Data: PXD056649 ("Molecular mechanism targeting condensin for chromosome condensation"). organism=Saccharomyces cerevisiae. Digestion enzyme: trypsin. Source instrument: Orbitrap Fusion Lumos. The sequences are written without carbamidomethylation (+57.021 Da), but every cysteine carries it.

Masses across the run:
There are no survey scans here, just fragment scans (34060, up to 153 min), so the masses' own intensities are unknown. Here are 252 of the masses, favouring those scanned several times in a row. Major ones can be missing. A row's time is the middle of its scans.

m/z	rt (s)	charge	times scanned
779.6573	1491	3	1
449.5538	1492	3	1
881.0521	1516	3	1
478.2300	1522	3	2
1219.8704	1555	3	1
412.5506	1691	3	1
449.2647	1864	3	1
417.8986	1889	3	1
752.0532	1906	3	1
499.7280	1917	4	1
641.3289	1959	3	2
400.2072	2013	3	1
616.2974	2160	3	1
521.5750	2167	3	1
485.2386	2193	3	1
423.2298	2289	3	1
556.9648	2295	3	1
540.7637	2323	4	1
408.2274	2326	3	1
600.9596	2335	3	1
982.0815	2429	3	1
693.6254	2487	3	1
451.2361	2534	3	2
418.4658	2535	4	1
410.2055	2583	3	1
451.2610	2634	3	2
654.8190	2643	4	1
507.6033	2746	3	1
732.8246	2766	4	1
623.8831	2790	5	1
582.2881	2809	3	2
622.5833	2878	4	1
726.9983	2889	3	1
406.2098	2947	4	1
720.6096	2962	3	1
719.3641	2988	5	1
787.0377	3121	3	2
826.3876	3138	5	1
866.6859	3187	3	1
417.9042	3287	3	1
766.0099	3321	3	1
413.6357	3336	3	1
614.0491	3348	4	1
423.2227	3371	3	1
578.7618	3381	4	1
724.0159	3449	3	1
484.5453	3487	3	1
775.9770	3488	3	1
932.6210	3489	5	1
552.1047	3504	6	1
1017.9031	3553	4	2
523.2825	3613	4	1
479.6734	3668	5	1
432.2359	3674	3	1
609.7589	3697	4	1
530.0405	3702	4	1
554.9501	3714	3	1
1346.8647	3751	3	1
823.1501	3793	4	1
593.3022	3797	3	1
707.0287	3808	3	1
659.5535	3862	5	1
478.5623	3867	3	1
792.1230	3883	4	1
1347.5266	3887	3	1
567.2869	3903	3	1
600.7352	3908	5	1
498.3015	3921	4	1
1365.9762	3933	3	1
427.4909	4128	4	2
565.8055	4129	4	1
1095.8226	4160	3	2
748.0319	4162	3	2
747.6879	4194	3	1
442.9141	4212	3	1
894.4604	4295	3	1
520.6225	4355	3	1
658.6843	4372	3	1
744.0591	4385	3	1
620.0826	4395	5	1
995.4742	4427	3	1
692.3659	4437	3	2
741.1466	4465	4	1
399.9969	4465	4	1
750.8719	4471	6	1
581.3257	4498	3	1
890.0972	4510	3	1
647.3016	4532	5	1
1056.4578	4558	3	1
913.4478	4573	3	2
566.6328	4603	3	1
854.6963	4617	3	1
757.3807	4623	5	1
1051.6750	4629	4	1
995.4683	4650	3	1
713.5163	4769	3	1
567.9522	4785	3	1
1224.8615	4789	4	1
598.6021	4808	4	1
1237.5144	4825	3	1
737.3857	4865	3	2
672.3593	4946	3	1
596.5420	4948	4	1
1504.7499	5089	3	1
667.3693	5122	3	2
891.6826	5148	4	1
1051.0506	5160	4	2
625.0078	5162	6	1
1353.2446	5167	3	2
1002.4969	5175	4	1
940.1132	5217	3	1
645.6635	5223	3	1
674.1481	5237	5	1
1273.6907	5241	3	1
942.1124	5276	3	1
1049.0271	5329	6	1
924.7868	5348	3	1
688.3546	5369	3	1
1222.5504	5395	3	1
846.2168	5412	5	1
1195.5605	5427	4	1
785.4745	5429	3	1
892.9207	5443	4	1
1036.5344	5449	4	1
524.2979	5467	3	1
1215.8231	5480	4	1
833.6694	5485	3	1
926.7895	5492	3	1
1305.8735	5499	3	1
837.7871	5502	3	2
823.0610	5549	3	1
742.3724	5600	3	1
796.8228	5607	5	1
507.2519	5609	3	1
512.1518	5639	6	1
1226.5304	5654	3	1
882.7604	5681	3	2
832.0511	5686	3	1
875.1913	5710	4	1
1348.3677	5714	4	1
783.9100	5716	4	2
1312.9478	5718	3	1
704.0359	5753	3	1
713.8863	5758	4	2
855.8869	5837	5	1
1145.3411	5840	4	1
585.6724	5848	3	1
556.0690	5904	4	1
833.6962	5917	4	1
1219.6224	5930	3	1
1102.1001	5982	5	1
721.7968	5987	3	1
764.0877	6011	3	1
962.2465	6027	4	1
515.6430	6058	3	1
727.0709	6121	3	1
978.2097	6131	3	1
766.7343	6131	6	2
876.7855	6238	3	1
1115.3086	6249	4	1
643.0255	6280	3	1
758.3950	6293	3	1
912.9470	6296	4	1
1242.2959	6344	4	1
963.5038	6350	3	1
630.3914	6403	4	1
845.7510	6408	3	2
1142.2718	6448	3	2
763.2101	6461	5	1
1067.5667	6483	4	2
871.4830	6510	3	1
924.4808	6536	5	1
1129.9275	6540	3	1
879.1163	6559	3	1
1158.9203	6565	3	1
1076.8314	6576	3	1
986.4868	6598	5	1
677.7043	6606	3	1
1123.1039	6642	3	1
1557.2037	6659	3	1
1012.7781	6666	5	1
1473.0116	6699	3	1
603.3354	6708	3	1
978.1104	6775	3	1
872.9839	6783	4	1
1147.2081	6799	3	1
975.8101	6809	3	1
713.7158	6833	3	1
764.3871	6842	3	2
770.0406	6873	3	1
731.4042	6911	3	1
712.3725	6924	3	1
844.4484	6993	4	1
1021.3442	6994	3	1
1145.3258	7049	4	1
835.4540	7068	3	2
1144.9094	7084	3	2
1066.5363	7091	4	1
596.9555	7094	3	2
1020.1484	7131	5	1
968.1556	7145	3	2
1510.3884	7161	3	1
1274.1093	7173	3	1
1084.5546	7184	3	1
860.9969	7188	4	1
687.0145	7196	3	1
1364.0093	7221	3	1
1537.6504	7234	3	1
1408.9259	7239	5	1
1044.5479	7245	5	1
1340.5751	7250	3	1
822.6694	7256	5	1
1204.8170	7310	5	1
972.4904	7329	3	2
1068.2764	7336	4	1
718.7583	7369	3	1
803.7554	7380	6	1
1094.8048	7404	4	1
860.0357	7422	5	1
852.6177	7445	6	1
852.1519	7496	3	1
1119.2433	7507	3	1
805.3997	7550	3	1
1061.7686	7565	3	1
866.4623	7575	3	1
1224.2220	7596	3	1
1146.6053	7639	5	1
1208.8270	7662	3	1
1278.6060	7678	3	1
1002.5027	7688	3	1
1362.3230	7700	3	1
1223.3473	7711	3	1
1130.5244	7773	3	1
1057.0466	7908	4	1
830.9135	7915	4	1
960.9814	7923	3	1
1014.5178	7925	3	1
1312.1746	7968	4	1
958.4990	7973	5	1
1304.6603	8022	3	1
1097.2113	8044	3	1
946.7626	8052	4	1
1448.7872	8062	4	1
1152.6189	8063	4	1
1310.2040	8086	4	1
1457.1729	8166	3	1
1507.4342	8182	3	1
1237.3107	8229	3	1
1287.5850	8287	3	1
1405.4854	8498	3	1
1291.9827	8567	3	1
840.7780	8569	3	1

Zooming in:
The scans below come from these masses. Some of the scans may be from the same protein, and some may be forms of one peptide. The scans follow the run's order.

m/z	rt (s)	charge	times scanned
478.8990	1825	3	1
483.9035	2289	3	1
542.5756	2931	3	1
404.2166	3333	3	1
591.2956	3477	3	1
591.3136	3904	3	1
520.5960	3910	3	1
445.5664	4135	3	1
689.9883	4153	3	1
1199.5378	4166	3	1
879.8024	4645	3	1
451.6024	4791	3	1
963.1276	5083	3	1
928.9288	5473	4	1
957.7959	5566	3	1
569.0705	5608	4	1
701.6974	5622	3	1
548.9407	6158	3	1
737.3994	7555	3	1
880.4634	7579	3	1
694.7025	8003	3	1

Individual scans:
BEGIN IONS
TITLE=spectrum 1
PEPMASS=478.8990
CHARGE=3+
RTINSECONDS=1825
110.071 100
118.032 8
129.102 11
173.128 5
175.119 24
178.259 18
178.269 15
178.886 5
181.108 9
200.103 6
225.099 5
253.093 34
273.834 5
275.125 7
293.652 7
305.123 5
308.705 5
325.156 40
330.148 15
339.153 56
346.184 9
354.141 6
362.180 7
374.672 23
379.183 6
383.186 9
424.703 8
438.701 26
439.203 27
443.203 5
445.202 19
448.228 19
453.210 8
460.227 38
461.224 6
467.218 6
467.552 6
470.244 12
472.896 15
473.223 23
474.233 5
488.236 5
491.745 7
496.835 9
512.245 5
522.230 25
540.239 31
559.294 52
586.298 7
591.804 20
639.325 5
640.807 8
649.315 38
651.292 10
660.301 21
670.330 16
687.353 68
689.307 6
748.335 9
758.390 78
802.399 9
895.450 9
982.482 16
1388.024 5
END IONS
Candidate peptides:
1) HDTVSHAQVNGNR, probability 99%
Fragment matches:
110.071,immonium H
758.390,y7
687.353,y6
339.153,b6++
559.294,y5
649.315,y12++
460.227,y4
253.093,b2
540.239,b5
439.203,b8++ isotope
438.701,b8++
522.230,b5-H2O
175.119,y1
374.672,b7++
473.223,precursor-NH3+++
591.804,y11++
448.228,y8++
670.330,y6-NH3
982.482,y9
330.148,b6-H2O++
472.896,precursor-H2O+++
346.184,y3
895.450,y8
748.335,b7
453.210,b4
640.807,y12-NH3++
491.745,y9++
354.141,b3
200.103,AQ internal
488.236,b9++
225.099,a2
512.245,a5
443.203,y4-NH3

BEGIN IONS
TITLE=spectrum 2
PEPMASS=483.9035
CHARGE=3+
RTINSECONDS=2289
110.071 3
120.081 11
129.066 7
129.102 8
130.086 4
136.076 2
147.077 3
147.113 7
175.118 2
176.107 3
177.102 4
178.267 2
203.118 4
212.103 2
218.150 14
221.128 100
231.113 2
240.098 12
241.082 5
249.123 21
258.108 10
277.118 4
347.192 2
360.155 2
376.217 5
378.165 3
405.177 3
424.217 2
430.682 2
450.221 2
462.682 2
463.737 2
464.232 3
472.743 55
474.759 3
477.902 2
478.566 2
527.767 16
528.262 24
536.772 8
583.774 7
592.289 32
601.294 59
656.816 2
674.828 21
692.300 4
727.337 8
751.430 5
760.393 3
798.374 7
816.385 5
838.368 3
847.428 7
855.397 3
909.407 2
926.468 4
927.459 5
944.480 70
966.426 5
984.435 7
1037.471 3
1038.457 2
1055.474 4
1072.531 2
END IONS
Candidate peptides:
1) TFEQPSQREEAK, probability 99%
Fragment matches:
221.128,a2
944.480,y8
601.294,y10++
472.743,y8++
592.289,y10-H2O++
528.262,y9-NH3++
249.123,b2
674.828,y11++
527.767,y9-H2O++
218.150,y2
240.098,EQ-H2O internal
120.081,immonium F
258.108,EQ internal
536.772,y9++
727.337,PSQREE internal
129.102,y1-H2O
847.428,y7
147.113,y1
927.459,y8-NH3
926.468,y8-H2O
277.118,FE internal
130.086,y1-NH3
464.232,y8-NH3++
378.165,b3
760.393,y6
405.177,FEQ internal
450.221,y11+++
477.902,precursor-H2O+++
424.217,y7++
347.192,y3
360.155,b3-H2O
463.737,y8-H2O++
231.113,b2-H2O
1072.531,y9

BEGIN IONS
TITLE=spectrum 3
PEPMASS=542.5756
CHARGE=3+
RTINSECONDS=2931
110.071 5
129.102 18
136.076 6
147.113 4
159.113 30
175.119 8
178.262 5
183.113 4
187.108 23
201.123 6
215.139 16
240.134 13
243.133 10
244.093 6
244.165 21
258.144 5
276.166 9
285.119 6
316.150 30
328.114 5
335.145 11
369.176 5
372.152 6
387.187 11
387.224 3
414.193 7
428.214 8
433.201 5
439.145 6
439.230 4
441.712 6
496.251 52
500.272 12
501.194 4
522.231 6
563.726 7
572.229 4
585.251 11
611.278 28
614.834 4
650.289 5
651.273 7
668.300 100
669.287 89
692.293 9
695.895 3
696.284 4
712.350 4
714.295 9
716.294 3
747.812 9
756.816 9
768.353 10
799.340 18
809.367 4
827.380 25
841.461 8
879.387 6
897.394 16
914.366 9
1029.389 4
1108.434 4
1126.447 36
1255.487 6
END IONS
Candidate peptides:
1) IEKEPDDMGDGYTR, probability 99%
Fragment matches:
668.300,y6
496.251,y4
1126.447,y10
611.278,y5
827.380,b7
799.340,y7
215.139,a2
240.134,EK-H2O internal
500.272,b4
387.187,EKE internal
243.133,b2
276.166,y2
692.293,y12++
914.366,y8
756.816,y13++
747.812,y13-H2O++
175.119,y1
651.273,y6-NH3
563.726,y10++
414.193,b7++
136.076,immonium Y
1255.487,y11
258.144,EK internal
328.114,PDD internal
369.176,EKE-H2O internal
650.289,y6-H2O
1029.389,y9
1108.434,y10-H2O
712.350,b6
439.230,y3
809.367,b7-H2O

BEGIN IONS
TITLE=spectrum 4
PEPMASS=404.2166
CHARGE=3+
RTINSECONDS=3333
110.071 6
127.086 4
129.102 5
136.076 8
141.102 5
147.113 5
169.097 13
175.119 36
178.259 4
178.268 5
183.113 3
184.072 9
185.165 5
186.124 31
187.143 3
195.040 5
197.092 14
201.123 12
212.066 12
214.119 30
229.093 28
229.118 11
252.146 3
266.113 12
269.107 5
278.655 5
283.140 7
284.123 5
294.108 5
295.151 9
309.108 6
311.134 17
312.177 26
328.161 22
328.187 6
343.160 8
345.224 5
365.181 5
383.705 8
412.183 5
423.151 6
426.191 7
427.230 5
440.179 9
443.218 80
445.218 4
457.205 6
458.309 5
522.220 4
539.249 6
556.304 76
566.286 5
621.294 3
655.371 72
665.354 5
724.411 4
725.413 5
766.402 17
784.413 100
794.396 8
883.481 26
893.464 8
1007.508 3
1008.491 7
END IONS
Candidate peptides:
1) VNNVEVIMHR, probability 99%
Fragment matches:
784.413,y6
443.218,y3
556.304,y4
655.371,y5
175.119,y1
186.124,a2
214.119,b2
229.093,NN internal
312.177,y2
883.481,y7
328.161,b3
311.134,b3-NH3
766.402,y6-H2O
197.092,b2-NH3
201.123,VE-CO internal
229.118,VE internal
295.151,y2-NH3
383.705,y6-H2O++
343.160,NVE internal
426.191,y3-NH3
457.205,NNVE internal
110.071,immonium H
539.249,b5-NH3
328.187,y5++
269.107,MH internal
278.655,y4++
427.230,b4

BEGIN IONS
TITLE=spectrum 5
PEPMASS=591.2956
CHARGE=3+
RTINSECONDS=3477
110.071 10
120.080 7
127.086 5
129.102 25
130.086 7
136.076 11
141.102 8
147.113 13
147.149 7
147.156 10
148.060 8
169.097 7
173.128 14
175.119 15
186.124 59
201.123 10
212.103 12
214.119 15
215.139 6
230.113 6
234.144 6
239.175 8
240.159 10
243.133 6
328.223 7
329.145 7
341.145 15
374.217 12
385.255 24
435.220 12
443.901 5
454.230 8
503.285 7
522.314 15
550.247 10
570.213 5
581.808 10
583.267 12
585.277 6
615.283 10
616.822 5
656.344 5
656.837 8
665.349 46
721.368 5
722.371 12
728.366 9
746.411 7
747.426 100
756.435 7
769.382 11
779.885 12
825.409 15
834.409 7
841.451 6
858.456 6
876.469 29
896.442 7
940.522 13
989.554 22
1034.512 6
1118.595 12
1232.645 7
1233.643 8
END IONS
Candidate peptides:
1) NVDNPNELEPQHPLR, probability 99%
Fragment matches:
747.426,y6
186.124,a2
665.349,y11++
876.469,y7
385.255,y3
989.554,y8
175.119,y1
341.145,PNE internal
214.119,b2
522.314,y4
779.885,y13++
212.103,NP internal
722.371,y12++
374.217,y6++
1118.595,y9
110.071,immonium H
656.837,y11-NH3++
454.230,PNEL internal
1233.643,y10 isotope
1232.645,y10
329.145,b3
243.133,EL internal
215.139,EL-CO internal
858.456,y7-H2O
656.344,y11-H2O++
616.822,y10++

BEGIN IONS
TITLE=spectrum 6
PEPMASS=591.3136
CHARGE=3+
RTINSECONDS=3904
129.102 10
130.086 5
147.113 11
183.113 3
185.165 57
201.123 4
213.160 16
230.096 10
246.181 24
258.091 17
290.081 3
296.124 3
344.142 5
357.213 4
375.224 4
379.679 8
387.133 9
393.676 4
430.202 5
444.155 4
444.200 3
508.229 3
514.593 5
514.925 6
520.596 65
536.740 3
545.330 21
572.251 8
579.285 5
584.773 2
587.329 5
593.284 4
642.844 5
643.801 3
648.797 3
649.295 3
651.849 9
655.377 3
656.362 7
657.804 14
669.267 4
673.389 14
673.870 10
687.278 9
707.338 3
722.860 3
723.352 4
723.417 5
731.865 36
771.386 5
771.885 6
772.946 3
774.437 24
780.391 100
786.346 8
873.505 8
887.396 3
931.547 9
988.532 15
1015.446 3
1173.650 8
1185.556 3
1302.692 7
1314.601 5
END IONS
Candidate peptides:
1) LVPCEGKDVTQGLEVK, probability 99%
Fragment matches:
780.391,y14++
520.596,y14+++
185.165,a2
731.865,y13++
774.437,y7
246.181,y2
545.330,y5
258.091,PC internal
213.160,b2
988.532,y9
673.389,y6
147.113,y1
129.102,y1-H2O
230.096,PC-CO internal
387.133,PCE internal
687.278,PCEGKD internal
651.849,y12++
1173.650,y11
873.505,y8
572.251,PCEGK internal
656.362,y6-NH3
1302.692,y12
771.885,y14-NH3++
642.844,y12-H2O++
587.329,y11++
771.386,y14-H2O++
130.086,y1-NH3
375.224,y3
201.123,VT internal
357.213,y3-H2O
723.352,y13-NH3++
444.155,PCEG internal
722.860,y13-H2O++
655.377,y6-H2O
290.081,CE internal
183.113,VT-H2O internal

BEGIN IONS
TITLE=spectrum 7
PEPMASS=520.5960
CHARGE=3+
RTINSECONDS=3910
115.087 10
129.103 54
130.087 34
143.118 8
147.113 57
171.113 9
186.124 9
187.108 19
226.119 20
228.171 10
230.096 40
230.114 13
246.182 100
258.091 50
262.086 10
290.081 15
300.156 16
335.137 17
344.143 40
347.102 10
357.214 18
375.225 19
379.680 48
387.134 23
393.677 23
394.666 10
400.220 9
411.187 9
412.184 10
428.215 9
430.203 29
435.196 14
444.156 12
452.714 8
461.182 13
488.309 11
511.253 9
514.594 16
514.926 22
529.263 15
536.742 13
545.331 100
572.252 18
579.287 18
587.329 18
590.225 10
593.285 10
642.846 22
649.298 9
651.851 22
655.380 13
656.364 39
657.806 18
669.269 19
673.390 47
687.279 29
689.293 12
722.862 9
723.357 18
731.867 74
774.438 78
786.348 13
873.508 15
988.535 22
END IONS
Against scan 6, the neutral mass is about 212.15 Da lighter. Recurring here: that scan's y5, y6, y7, y8, y9, y11++, y12++ and y13++.
Candidate peptides:
1) PCEGKDVTQGLEVK, probability 99%
Fragment matches:
246.182,y2
545.331,y5
774.438,y7
731.867,y13++
147.113,y1
129.103,y1-H2O
258.091,b2
673.390,y6
230.096,a2
344.143,b6++
656.364,y6-NH3
130.087,y1-NH3
687.279,b6
393.677,b7++
387.134,b3
514.926,precursor-NH3+++
651.851,y12++
988.535,y9
642.846,y12-H2O++
669.269,b6-H2O
375.225,y3
723.357,y13-NH3++
657.806,b12++
587.329,y11++
357.214,y3-H2O
572.252,b5
335.137,b6-H2O++
300.156,GLE internal
514.594,precursor-H2O+++
290.081,CE internal
873.508,y8
435.196,b8-H2O++
230.114,TQ internal
655.380,y6-H2O
536.742,b10++
786.348,b7
444.156,b4
488.309,y4
593.285,b11++
262.086,CE-CO internal
228.171,y2-H2O
347.102,CEG internal
400.220,GKDV internal
186.124,GK internal
722.862,y13-H2O++
171.113,GL internal
649.298,b12-NH3++
428.215,QGLE internal
143.118,GL-CO internal

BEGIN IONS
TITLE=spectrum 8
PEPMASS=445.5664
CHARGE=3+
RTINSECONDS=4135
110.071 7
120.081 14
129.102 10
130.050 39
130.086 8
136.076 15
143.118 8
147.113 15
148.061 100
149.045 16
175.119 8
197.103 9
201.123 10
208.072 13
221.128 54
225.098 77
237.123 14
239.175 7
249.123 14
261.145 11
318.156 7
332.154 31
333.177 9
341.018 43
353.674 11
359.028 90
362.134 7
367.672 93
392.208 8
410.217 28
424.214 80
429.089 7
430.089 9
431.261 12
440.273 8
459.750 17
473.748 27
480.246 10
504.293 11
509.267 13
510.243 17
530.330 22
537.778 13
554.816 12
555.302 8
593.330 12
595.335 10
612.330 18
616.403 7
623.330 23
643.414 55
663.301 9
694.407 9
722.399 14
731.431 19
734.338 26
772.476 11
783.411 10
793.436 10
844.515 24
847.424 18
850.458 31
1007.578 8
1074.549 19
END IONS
Candidate peptides:
1) SHPFGHALVAGIE, probability 99%
Fragment matches:
148.061,y1
367.672,b7++
424.214,b8++
225.098,b2
130.050,y1-H2O
332.154,b6++
473.748,b9++
734.338,b7
623.330,PFGHAL internal
1074.549,b11
847.424,b8
510.243,PFGHA internal
120.081,immonium F
537.778,b11++
509.267,b10++
261.145,y2
663.301,b6
197.103,a2
110.071,immonium H

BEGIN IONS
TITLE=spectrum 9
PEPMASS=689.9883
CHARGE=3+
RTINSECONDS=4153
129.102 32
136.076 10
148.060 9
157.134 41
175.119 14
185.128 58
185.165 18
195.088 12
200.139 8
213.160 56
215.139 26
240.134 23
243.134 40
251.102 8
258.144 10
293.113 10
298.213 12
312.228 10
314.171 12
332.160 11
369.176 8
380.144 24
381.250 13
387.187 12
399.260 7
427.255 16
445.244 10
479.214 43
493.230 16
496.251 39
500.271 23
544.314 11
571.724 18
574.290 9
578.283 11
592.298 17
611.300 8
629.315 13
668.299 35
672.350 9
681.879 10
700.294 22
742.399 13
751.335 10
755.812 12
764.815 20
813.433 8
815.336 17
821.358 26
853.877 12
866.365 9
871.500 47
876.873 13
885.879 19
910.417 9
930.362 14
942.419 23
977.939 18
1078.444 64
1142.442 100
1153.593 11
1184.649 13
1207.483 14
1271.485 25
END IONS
Relative to scan 3, the neutral mass is about 442.24 Da heavier. The peaks in common include that scan's y1, y4 and y6. Shifted by that mass, divided by the ion's charge: scan 3's y13++ to 977.939 (y17++ here).
Candidate peptides:
1) IALEIEKEPDDM[Oxidation]GDGYTR, probability 99%
Fragment matches:
1142.442,y10
1078.444,y10-CH4SO
185.128,b2
157.134,a2
243.134,LE internal
496.251,y4
668.299,y6
821.358,y14++
215.139,LE-CO internal
1271.485,y11
942.419,y16++
500.271,EIEK internal
240.134,EK-H2O internal
700.294,y12++
764.815,y13++
885.879,y15++
571.724,y10++
977.939,y17++
815.336,y7
427.255,b4
1207.483,y11-CH4SO
175.119,y1
930.362,y8
876.873,y15-H2O++
314.171,ALE internal
298.213,b3
387.187,EKE internal
755.812,y13-H2O++
853.877,y15-CH4SO++
136.076,immonium Y
751.335,y7-CH4SO
258.144,EK internal
910.417,y16-CH4SO++
866.365,y8-CH4SO
369.176,EKE-H2O internal
399.260,a4

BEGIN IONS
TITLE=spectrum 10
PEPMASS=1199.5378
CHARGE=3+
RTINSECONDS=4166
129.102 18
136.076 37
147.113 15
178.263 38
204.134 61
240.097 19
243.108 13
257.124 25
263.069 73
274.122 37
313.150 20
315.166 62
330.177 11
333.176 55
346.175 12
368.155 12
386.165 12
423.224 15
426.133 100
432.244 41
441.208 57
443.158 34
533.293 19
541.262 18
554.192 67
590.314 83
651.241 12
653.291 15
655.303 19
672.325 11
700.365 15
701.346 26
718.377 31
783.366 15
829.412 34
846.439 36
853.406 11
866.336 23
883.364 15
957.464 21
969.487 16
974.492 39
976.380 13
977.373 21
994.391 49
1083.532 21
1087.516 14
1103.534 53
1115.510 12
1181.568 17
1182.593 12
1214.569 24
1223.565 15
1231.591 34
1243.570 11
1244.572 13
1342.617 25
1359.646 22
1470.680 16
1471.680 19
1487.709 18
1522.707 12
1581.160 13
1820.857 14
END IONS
Candidate peptides:
1) M[Oxidation]DYQPSQQPDSLQNQGFQQQQEQQQGTVEGK selected as M+1, probability 95%
Fragment matches:
426.133,b3
590.314,y6
263.069,b2
554.192,b4
315.166,y3-H2O
204.134,y2
441.208,QPSQ internal
333.176,y3
1103.534,y10
994.391,b8
432.244,y4
974.492,y9
136.076,immonium Y
846.439,y8
829.412,y8-NH3
1231.591,y11
718.377,y7
701.346,y7-NH3
257.124,QQ internal
1342.617,y12-NH3
1214.569,y11-NH3
866.336,b7
1359.646,y12
957.464,y9-NH3
977.373,b8-NH3
313.150,QPS internal
533.293,y5
655.303,PDSLQN internal
1471.680,y13-NH3 isotope
1487.709,y13
541.262,PDSLQ internal
129.102,y1-H2O
1470.680,y13-NH3
653.291,PSQQPD internal
147.113,y1
700.365,y7-H2O
976.380,b8-H2O
1244.572,y22-NH3++
243.108,QN internal
386.165,QQE internal
651.241,b5
368.155,QQE-H2O internal

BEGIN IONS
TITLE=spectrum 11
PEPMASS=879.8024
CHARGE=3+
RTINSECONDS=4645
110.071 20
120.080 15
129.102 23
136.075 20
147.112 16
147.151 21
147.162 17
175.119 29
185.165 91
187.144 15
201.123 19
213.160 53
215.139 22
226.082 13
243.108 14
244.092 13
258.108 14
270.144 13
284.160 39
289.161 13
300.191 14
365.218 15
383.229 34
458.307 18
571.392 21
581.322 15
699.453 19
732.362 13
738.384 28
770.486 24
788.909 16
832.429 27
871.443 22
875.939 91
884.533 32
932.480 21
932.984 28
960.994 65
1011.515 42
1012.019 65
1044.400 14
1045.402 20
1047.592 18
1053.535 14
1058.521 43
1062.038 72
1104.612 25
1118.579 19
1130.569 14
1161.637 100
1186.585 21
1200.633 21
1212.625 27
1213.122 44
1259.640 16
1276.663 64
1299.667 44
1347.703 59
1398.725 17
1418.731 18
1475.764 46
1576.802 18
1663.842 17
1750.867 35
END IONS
Candidate peptides: no confident match

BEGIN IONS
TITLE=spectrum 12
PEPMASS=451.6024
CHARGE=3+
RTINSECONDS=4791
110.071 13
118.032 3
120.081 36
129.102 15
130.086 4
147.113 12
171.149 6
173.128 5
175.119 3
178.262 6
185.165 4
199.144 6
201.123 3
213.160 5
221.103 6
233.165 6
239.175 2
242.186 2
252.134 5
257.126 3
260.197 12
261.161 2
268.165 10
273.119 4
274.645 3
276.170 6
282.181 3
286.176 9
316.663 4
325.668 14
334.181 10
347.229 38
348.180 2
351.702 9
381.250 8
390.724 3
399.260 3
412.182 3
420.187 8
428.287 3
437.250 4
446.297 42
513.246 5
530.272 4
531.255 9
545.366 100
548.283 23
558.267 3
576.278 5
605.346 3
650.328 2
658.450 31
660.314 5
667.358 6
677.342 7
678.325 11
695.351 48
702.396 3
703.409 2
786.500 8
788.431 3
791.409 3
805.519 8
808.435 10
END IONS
Candidate peptides:
1) FKGSQFIVVSLK, probability 99%
Fragment matches:
545.366,y5
695.351,b6
446.297,y4
347.229,y3
120.081,immonium F
658.450,y6
548.283,b5
129.102,y1-H2O
147.113,y1
260.197,y2
678.325,b6-NH3
808.435,b7
268.165,VVS-H2O internal
286.176,VVS internal
531.255,b5-NH3
420.187,GSQF internal
805.519,y7
677.342,b6-H2O
199.144,VV internal
233.165,FI-CO internal
276.170,b2
171.149,VV-CO internal
667.358,a6
173.128,SL-CO internal
213.160,IV internal
273.119,GSQ internal
130.086,y1-NH3
185.165,IV-CO internal
530.272,b5-H2O
201.123,SL internal
428.287,y4-H2O
399.260,IVVS internal
791.409,b7-NH3
274.645,b5++
242.186,y2-H2O
348.180,b6++
261.161,FI internal

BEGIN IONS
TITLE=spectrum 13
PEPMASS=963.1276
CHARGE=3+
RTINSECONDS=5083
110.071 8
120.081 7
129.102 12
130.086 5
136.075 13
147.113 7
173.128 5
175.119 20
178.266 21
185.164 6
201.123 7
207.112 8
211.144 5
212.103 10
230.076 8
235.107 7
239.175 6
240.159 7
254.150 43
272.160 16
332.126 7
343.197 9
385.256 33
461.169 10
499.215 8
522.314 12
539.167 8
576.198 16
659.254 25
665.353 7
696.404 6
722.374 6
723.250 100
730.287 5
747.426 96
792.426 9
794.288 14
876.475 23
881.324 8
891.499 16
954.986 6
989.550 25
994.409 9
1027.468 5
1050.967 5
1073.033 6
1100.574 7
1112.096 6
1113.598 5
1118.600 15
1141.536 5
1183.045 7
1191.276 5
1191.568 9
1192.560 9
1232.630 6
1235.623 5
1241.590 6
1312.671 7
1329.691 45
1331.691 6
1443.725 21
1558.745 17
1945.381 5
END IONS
Against scan 5, the neutral mass is about 1115.50 Da heavier. Recurring here: that scan's y4, y6, y7, y8, y9, y10, y11++ and y12++.
Candidate peptides:
1) ASLAYTFSQM[Oxidation]NVDNPNELEPQHPLR, probability 99%
Fragment matches:
747.426,y6
1329.691,y11
254.150,b3-H2O
385.256,y3
989.550,y8
876.475,y7
1443.725,y12
175.119,y1
1558.745,y13
272.160,b3
1118.600,y9
136.075,immonium Y
522.314,y4
212.103,NP internal
1191.568,y20++
343.197,b4
207.112,AY-CO internal
230.076,DN internal
499.215,YTFS internal
110.071,immonium H
665.353,y11++
1183.045,y20-NH3++
201.123,SL internal
1312.671,y11-NH3
120.081,immonium F
1100.574,y9-H2O
235.107,AY internal
722.374,y12++
1232.630,y10
173.128,SL-CO internal
211.144,PL internal

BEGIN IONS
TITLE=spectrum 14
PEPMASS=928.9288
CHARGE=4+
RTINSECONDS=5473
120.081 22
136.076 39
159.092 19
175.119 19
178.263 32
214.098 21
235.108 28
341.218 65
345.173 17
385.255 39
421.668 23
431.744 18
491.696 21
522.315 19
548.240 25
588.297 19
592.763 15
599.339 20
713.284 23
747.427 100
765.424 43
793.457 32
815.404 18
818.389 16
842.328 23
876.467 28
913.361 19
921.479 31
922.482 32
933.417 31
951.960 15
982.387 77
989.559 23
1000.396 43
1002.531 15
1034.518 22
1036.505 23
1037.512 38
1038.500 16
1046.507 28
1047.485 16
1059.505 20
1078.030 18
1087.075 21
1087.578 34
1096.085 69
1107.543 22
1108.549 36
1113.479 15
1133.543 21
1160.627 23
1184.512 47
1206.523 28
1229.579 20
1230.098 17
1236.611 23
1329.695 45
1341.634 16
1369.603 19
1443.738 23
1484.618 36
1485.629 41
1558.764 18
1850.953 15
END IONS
Against scan 5, this peptide measures about 1940.82 Da heavier. Recurring here: scan 5's y1, y3, y4, y6, y7 and y8.
Candidate peptides:
1) HSADSTNEASLAYTFSQMNVDNPNELEPQHPLR, probability 99%
Fragment matches:
747.427,y6
982.387,b10-H2O
1184.512,b12
1329.695,y11
1000.396,b10
136.076,immonium Y
385.255,y3
235.108,AY internal
876.467,y7
548.240,b11-H2O++
421.668,b8++
989.559,y8
1443.738,y12
842.328,b8
713.284,b7
120.081,immonium F
491.696,b10-H2O++
1059.505,y18++
522.315,y4
913.361,b9
175.119,y1
1558.764,y13
1113.479,b11
592.763,b12++
951.960,y16++
Apparently also in the isolation window: KEELVSTLTTGISSTGAADGGYNAQLAK [z=3] - b5 599.339, y9 921.479, y10 1036.505, y11 1107.543

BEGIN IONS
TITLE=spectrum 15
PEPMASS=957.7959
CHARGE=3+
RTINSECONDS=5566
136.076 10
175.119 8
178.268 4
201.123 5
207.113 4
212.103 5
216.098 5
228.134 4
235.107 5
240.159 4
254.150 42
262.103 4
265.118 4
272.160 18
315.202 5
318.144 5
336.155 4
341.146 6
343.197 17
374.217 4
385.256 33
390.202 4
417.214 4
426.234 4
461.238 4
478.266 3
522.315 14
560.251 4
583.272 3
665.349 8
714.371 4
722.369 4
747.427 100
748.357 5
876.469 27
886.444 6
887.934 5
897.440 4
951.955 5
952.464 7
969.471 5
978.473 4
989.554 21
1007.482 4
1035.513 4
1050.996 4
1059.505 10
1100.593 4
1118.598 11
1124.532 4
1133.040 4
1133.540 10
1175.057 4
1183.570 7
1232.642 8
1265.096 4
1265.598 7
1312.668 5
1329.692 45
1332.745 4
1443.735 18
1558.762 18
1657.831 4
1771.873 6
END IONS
Relative to scan 13, the neutral mass is about 16.00 Da lighter. The peaks in common include that scan's y8, y9, y10, y11, y11++, y12, y12++ and y13. Moved by the same mass, divided by the ion's charge: scan 13's y20++ to 1183.570.
Candidate peptides:
1) ASLAYTFSQMNVDNPNELEPQHPLR, probability 99%
Fragment matches:
747.427,y6
1329.692,y11
254.150,b3-H2O
385.256,y3
876.469,y7
989.554,y8
272.160,b3
1443.735,y12
1558.762,y13
343.197,b4
522.315,y4
1118.598,y9
1059.505,y18++
1133.540,y19++ isotope
136.076,immonium Y
665.349,y11++
175.119,y1
1232.642,y10
952.464,y16++ isotope
1183.570,y20++
1265.598,y21++ isotope
1771.873,y15
886.444,y15++
341.146,PNE internal
315.202,a4
969.471,b9
951.955,y16++
1312.668,y11-NH3
201.123,SL internal
216.098,SQ internal
318.144,AYT-H2O internal
212.103,NP internal
235.107,AY internal
1175.057,y20-NH3++
1133.040,y19++
336.155,AYT internal
1007.482,y17-NH3++
1657.831,y14
207.113,AY-CO internal
374.217,y6++
722.369,y12++
1265.096,y21++
1124.532,y19-NH3++
1050.996,y18-NH3++
1100.593,y9-H2O
265.118,YT internal
583.272,PNELE internal

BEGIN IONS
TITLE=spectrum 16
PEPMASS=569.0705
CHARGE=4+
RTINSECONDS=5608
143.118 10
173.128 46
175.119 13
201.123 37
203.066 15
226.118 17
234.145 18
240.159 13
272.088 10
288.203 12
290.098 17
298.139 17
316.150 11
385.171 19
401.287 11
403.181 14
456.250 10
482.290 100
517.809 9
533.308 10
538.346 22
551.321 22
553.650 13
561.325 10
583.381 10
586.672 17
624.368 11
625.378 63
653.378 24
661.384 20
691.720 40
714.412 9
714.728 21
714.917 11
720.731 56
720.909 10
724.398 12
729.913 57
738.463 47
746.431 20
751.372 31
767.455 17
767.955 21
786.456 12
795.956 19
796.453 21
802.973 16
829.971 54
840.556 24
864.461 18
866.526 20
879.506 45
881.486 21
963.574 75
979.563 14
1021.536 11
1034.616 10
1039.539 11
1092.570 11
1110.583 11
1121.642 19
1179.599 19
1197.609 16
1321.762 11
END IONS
Candidate peptides:
1) ISDSLVSLHSLSAPQLSHLIR, probability 99%
Fragment matches:
482.290,y8++
963.574,y8
625.378,y5
729.913,y13++
720.731,y20+++
829.971,y15++
738.463,y6
173.128,a2
879.506,y16++
691.720,y19+++
201.123,b2
653.378,y18+++
538.346,y4
866.526,y7
661.384,y12++
1121.642,y10
385.171,b4-H2O
290.098,SDS internal
586.672,y16+++
226.118,PQ internal
298.139,b3-H2O
203.066,SD internal
979.563,y18++
403.181,b4
553.650,y15+++
175.119,y1
288.203,y2
786.456,y14++
316.150,b3
624.368,y17+++
1039.539,b10
1321.762,y12
401.287,y3
1021.536,b10-H2O
1034.616,y9
720.909,y13-H2O++
561.325,y10++
272.088,SDS-H2O internal
517.809,y9++

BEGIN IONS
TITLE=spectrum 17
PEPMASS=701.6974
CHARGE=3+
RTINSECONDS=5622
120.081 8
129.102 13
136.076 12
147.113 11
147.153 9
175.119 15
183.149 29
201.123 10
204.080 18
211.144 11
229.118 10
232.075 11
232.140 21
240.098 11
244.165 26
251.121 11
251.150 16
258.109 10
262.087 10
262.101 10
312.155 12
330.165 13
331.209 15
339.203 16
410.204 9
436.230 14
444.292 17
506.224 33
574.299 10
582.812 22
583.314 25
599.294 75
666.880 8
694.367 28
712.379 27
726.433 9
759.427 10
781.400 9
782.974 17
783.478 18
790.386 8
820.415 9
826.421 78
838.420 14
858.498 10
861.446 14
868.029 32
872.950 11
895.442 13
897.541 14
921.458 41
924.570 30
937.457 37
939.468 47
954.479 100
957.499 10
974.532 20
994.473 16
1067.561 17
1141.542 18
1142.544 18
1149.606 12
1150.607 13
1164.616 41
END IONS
Candidate peptides:
1) IHTWGVSGTPIQNIYNFR, probability 99%
Fragment matches:
954.479,y7
826.421,y6
599.294,y4
939.468,b9
1164.616,y9
921.458,b9-H2O
937.457,y7-NH3
183.149,PI-CO internal
694.367,b6
712.379,y5
583.314,y9++ isotope
582.812,y9++
1067.561,y8
251.150,b2
339.203,PIQ internal
175.119,y1
838.420,b8
436.230,y3
1150.607,b11 isotope
136.076,immonium Y
1149.606,b11
211.144,PI internal
574.299,y9-NH3++
820.415,b8-H2O
781.400,b7
120.081,immonium F

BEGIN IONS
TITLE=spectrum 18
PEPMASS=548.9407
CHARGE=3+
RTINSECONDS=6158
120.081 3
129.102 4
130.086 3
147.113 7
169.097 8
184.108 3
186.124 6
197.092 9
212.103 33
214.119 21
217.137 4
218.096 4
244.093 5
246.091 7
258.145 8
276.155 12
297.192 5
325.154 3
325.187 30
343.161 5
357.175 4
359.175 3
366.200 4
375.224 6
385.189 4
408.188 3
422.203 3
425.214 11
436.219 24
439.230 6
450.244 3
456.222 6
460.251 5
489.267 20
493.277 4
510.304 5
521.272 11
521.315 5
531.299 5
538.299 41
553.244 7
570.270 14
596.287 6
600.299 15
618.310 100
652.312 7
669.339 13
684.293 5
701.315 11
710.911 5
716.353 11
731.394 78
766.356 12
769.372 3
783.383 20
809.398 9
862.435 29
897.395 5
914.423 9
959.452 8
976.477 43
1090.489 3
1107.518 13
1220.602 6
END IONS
Candidate peptides:
1) VNPNIMNMIENVEK, probability 99%
Fragment matches:
618.310,y5
731.394,y6
976.477,y8
538.299,b5
212.103,NP internal
325.187,PNI internal
862.435,y7
214.119,b2
489.267,y4
783.383,b7
600.299,y5-H2O
570.270,PNIMN internal
669.339,b6
1107.518,y9
276.155,y2
766.356,b7-NH3
521.272,b5-NH3
716.353,y12++
425.214,b4
701.315,PNIMNM internal
197.092,b2-NH3
914.423,b8
258.145,y2-H2O
959.452,y8-NH3
246.091,MN internal
652.312,b6-NH3
147.113,y1
1220.602,y10
375.224,y3
439.230,NPNI internal
186.124,a2
510.304,a5
244.093,EN internal
897.395,b8-NH3
343.161,ENV internal
357.175,IEN internal
218.096,MN-CO internal
129.102,y1-H2O
366.200,y6++
359.175,NIM internal
130.086,y1-NH3
184.108,NP-CO internal
1090.489,y9-NH3
408.188,b4-NH3

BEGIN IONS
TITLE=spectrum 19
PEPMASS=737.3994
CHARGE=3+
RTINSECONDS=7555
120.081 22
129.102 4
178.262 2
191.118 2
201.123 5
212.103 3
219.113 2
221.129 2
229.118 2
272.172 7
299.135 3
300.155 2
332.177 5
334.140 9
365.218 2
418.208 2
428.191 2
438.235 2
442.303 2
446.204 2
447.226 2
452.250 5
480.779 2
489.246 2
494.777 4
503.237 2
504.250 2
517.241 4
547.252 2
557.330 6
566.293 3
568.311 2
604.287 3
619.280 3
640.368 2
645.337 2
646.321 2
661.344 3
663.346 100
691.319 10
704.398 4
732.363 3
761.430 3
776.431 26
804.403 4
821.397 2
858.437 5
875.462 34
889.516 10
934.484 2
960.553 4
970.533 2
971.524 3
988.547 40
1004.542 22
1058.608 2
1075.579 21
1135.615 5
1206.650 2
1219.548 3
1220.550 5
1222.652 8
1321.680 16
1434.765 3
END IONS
Candidate peptides:
1) KVTLDFGNIFADLLPNSFAK, probability 99%
Fragment matches:
663.346,y6
988.547,b9
875.462,b8
776.431,y7
120.081,immonium F
1004.542,y9
1075.579,y10
1321.680,b12
889.516,y8
334.140,FAD internal
1222.652,y11
557.330,b5
858.437,b8-NH3
452.250,y4
201.123,y2-NH3
1135.615,b10
332.177,y6++
129.102,y1-H2O
704.398,b6
960.553,a9
494.777,b9++
517.241,PNSFA internal
1434.765,b13
661.344,b12++
299.135,PNS internal
971.524,b9-NH3
566.293,y5
212.103,PN internal
300.155,ADL internal
365.218,y3
446.204,PNSF internal
646.321,y6-NH3
645.337,y6-H2O
442.303,b4
970.533,b9-H2O
229.118,LD internal
447.226,IFAD internal
568.311,b10++
438.235,b8++
1206.650,b11
191.118,FA-CO internal
219.113,FA internal

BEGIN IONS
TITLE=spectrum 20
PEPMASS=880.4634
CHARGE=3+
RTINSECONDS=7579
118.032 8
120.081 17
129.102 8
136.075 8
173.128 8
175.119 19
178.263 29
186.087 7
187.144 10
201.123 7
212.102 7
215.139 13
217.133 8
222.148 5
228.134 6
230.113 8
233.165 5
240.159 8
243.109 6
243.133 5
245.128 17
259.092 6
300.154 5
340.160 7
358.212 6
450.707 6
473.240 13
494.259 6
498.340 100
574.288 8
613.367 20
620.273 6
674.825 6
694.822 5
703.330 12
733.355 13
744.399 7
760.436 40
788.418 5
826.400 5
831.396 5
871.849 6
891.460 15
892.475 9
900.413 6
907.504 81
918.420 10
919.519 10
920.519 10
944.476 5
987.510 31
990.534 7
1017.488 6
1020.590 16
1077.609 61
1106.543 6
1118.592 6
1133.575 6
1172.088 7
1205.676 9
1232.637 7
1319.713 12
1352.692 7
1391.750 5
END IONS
Candidate peptides:
1) LTPFIDTSSTSVANQGLFFDPIIR, probability 90%
Fragment matches:
498.340,y4
907.504,y7
1077.609,y9
760.436,y6
613.367,y5
175.119,y1
245.128,PF internal
120.081,immonium F
1020.590,y8
473.240,PFID internal
215.139,b2
1319.713,y11
187.144,a2
1205.676,y10
574.288,PFIDT internal
217.133,PF-CO internal
186.087,AN internal
358.212,PFI internal
243.109,NQ internal
788.418,b7
944.476,b9-H2O

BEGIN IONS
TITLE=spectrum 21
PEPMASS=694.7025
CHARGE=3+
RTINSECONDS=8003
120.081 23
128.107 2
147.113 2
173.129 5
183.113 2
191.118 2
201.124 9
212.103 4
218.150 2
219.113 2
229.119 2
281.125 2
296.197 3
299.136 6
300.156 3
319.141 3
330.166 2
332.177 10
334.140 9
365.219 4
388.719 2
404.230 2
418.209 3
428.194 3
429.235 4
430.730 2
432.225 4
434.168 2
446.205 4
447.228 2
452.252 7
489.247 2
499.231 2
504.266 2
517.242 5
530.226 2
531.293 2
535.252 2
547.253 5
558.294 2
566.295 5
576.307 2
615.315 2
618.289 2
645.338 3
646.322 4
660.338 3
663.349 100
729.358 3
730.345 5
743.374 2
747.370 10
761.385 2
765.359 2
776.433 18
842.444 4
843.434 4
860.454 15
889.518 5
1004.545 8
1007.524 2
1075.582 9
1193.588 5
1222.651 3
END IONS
Relative to scan 19, the neutral mass is about 128.09 Da lighter. The peaks in common include that scan's y5, y6, y6++, y7, y8, y9, y10 and y11. Shifted by that mass: that scan's b5 to 429.235 (b4 here), b6 to 576.307 (b5 here), b8 to 747.370 (b7 here), b9 to 860.454 (b8 here), b10 to 1007.524 (b9 here).
Candidate peptides:
1) VTLDFGNIFADLLPNSFAK, probability 99%
Fragment matches:
663.349,y6
120.081,immonium F
776.433,y7
860.454,b8
332.177,y6++
747.370,b7
334.140,FAD internal
201.124,b2
1075.582,y10
1004.545,y9
452.252,y4
299.136,PNS internal
566.295,y5
173.129,a2
730.345,b7-NH3
889.518,y8
517.242,PNSFA internal
1193.588,b11
843.434,b8-NH3
446.205,PNSF internal
842.444,b8-H2O
429.235,b4
212.103,PN internal
365.219,y3
646.322,y6-NH3
432.225,FGNI internal
1222.651,y11
645.338,y6-H2O
729.358,b7-H2O
296.197,b3-H2O
319.141,FGN internal
300.156,ADL internal
447.228,IFAD internal
576.307,b5
218.150,y2
615.315,b6-H2O
434.168,DFGN internal
330.166,TLD internal
281.125,PNS-H2O internal
229.119,LD internal
219.113,FA internal
558.294,b5-H2O
183.113,y3++
388.719,y7++
1007.524,b9
191.118,FA-CO internal
147.113,y1

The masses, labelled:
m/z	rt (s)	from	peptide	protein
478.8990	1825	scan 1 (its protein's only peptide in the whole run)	HDTVSHAQVNGNR	PRP40 (rests on one peptide)
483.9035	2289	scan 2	TFEQPSQREEAK	RPL27A (or a close relative)
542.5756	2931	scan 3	IEKEPDDMGDGYTR	GAL83
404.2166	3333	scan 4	VNNVEVIMHR	MRPL9
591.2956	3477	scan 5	NVDNPNELEPQHPLR	GAL83
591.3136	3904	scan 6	LVPCEGKDVTQGLEVK	SMC2
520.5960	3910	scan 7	PCEGKDVTQGLEVK	SMC2
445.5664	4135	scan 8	SHPFGHALVAGIE	RPL27A (or a close relative)
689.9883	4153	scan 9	IALEIEKEPDDM[Oxidation]GDGYTR	GAL83
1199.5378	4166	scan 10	M[Oxidation]DYQPSQQPDSLQNQGFQQQQEQQQGTVEGK selected as M+1	GAL83
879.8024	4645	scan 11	unknown	-
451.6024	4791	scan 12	FKGSQFIVVSLK	SMC2
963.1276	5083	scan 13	ASLAYTFSQM[Oxidation]NVDNPNELEPQHPLR	GAL83
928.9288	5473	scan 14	HSADSTNEASLAYTFSQMNVDNPNELEPQHPLR	GAL83
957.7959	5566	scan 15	ASLAYTFSQMNVDNPNELEPQHPLR	GAL83
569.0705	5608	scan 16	ISDSLVSLHSLSAPQLSHLIR	IRC20
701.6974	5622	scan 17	IHTWGVSGTPIQNIYNFR	IRC20
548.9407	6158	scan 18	VNPNIMNMIENVEK	SMC2
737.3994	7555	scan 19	KVTLDFGNIFADLLPNSFAK	SMC2
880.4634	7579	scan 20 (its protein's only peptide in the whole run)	LTPFIDTSSTSVANQGLFFDPIIR	DMA1 (rests on one peptide)
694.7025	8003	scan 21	VTLDFGNIFADLLPNSFAK	SMC2

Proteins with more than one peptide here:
- Scans 2 and 8: 2 peptides of Large ribosomal subunit protein eL27A (RPL27A, P0C2H6). These scans cover residues 35-47 and 100-111 of its 136 residues. Each could also come from a close relative.
- Scans 3, 5, 9, 10, 13, 14 and 15: 6 peptides of SNF1 protein kinase subunit beta-3 (GAL83, Q04739). These scans cover residues 29-61, 125-155 and 281-298 of its 417 residues.
- Scans 6, 7, 12, 18, 19 and 21: 6 peptides of Structural maintenance of chromosomes protein 2 (SMC2, P38989). These scans cover residues 982-995, 1035-1070 and 1134-1145 of its 1170 residues.
- Scans 16 and 17: 2 peptides of Uncharacterized ATP-dependent helicase IRC20 (IRC20, Q06554). These scans cover residues 556-573 and 1177-1197 of its 1556 residues.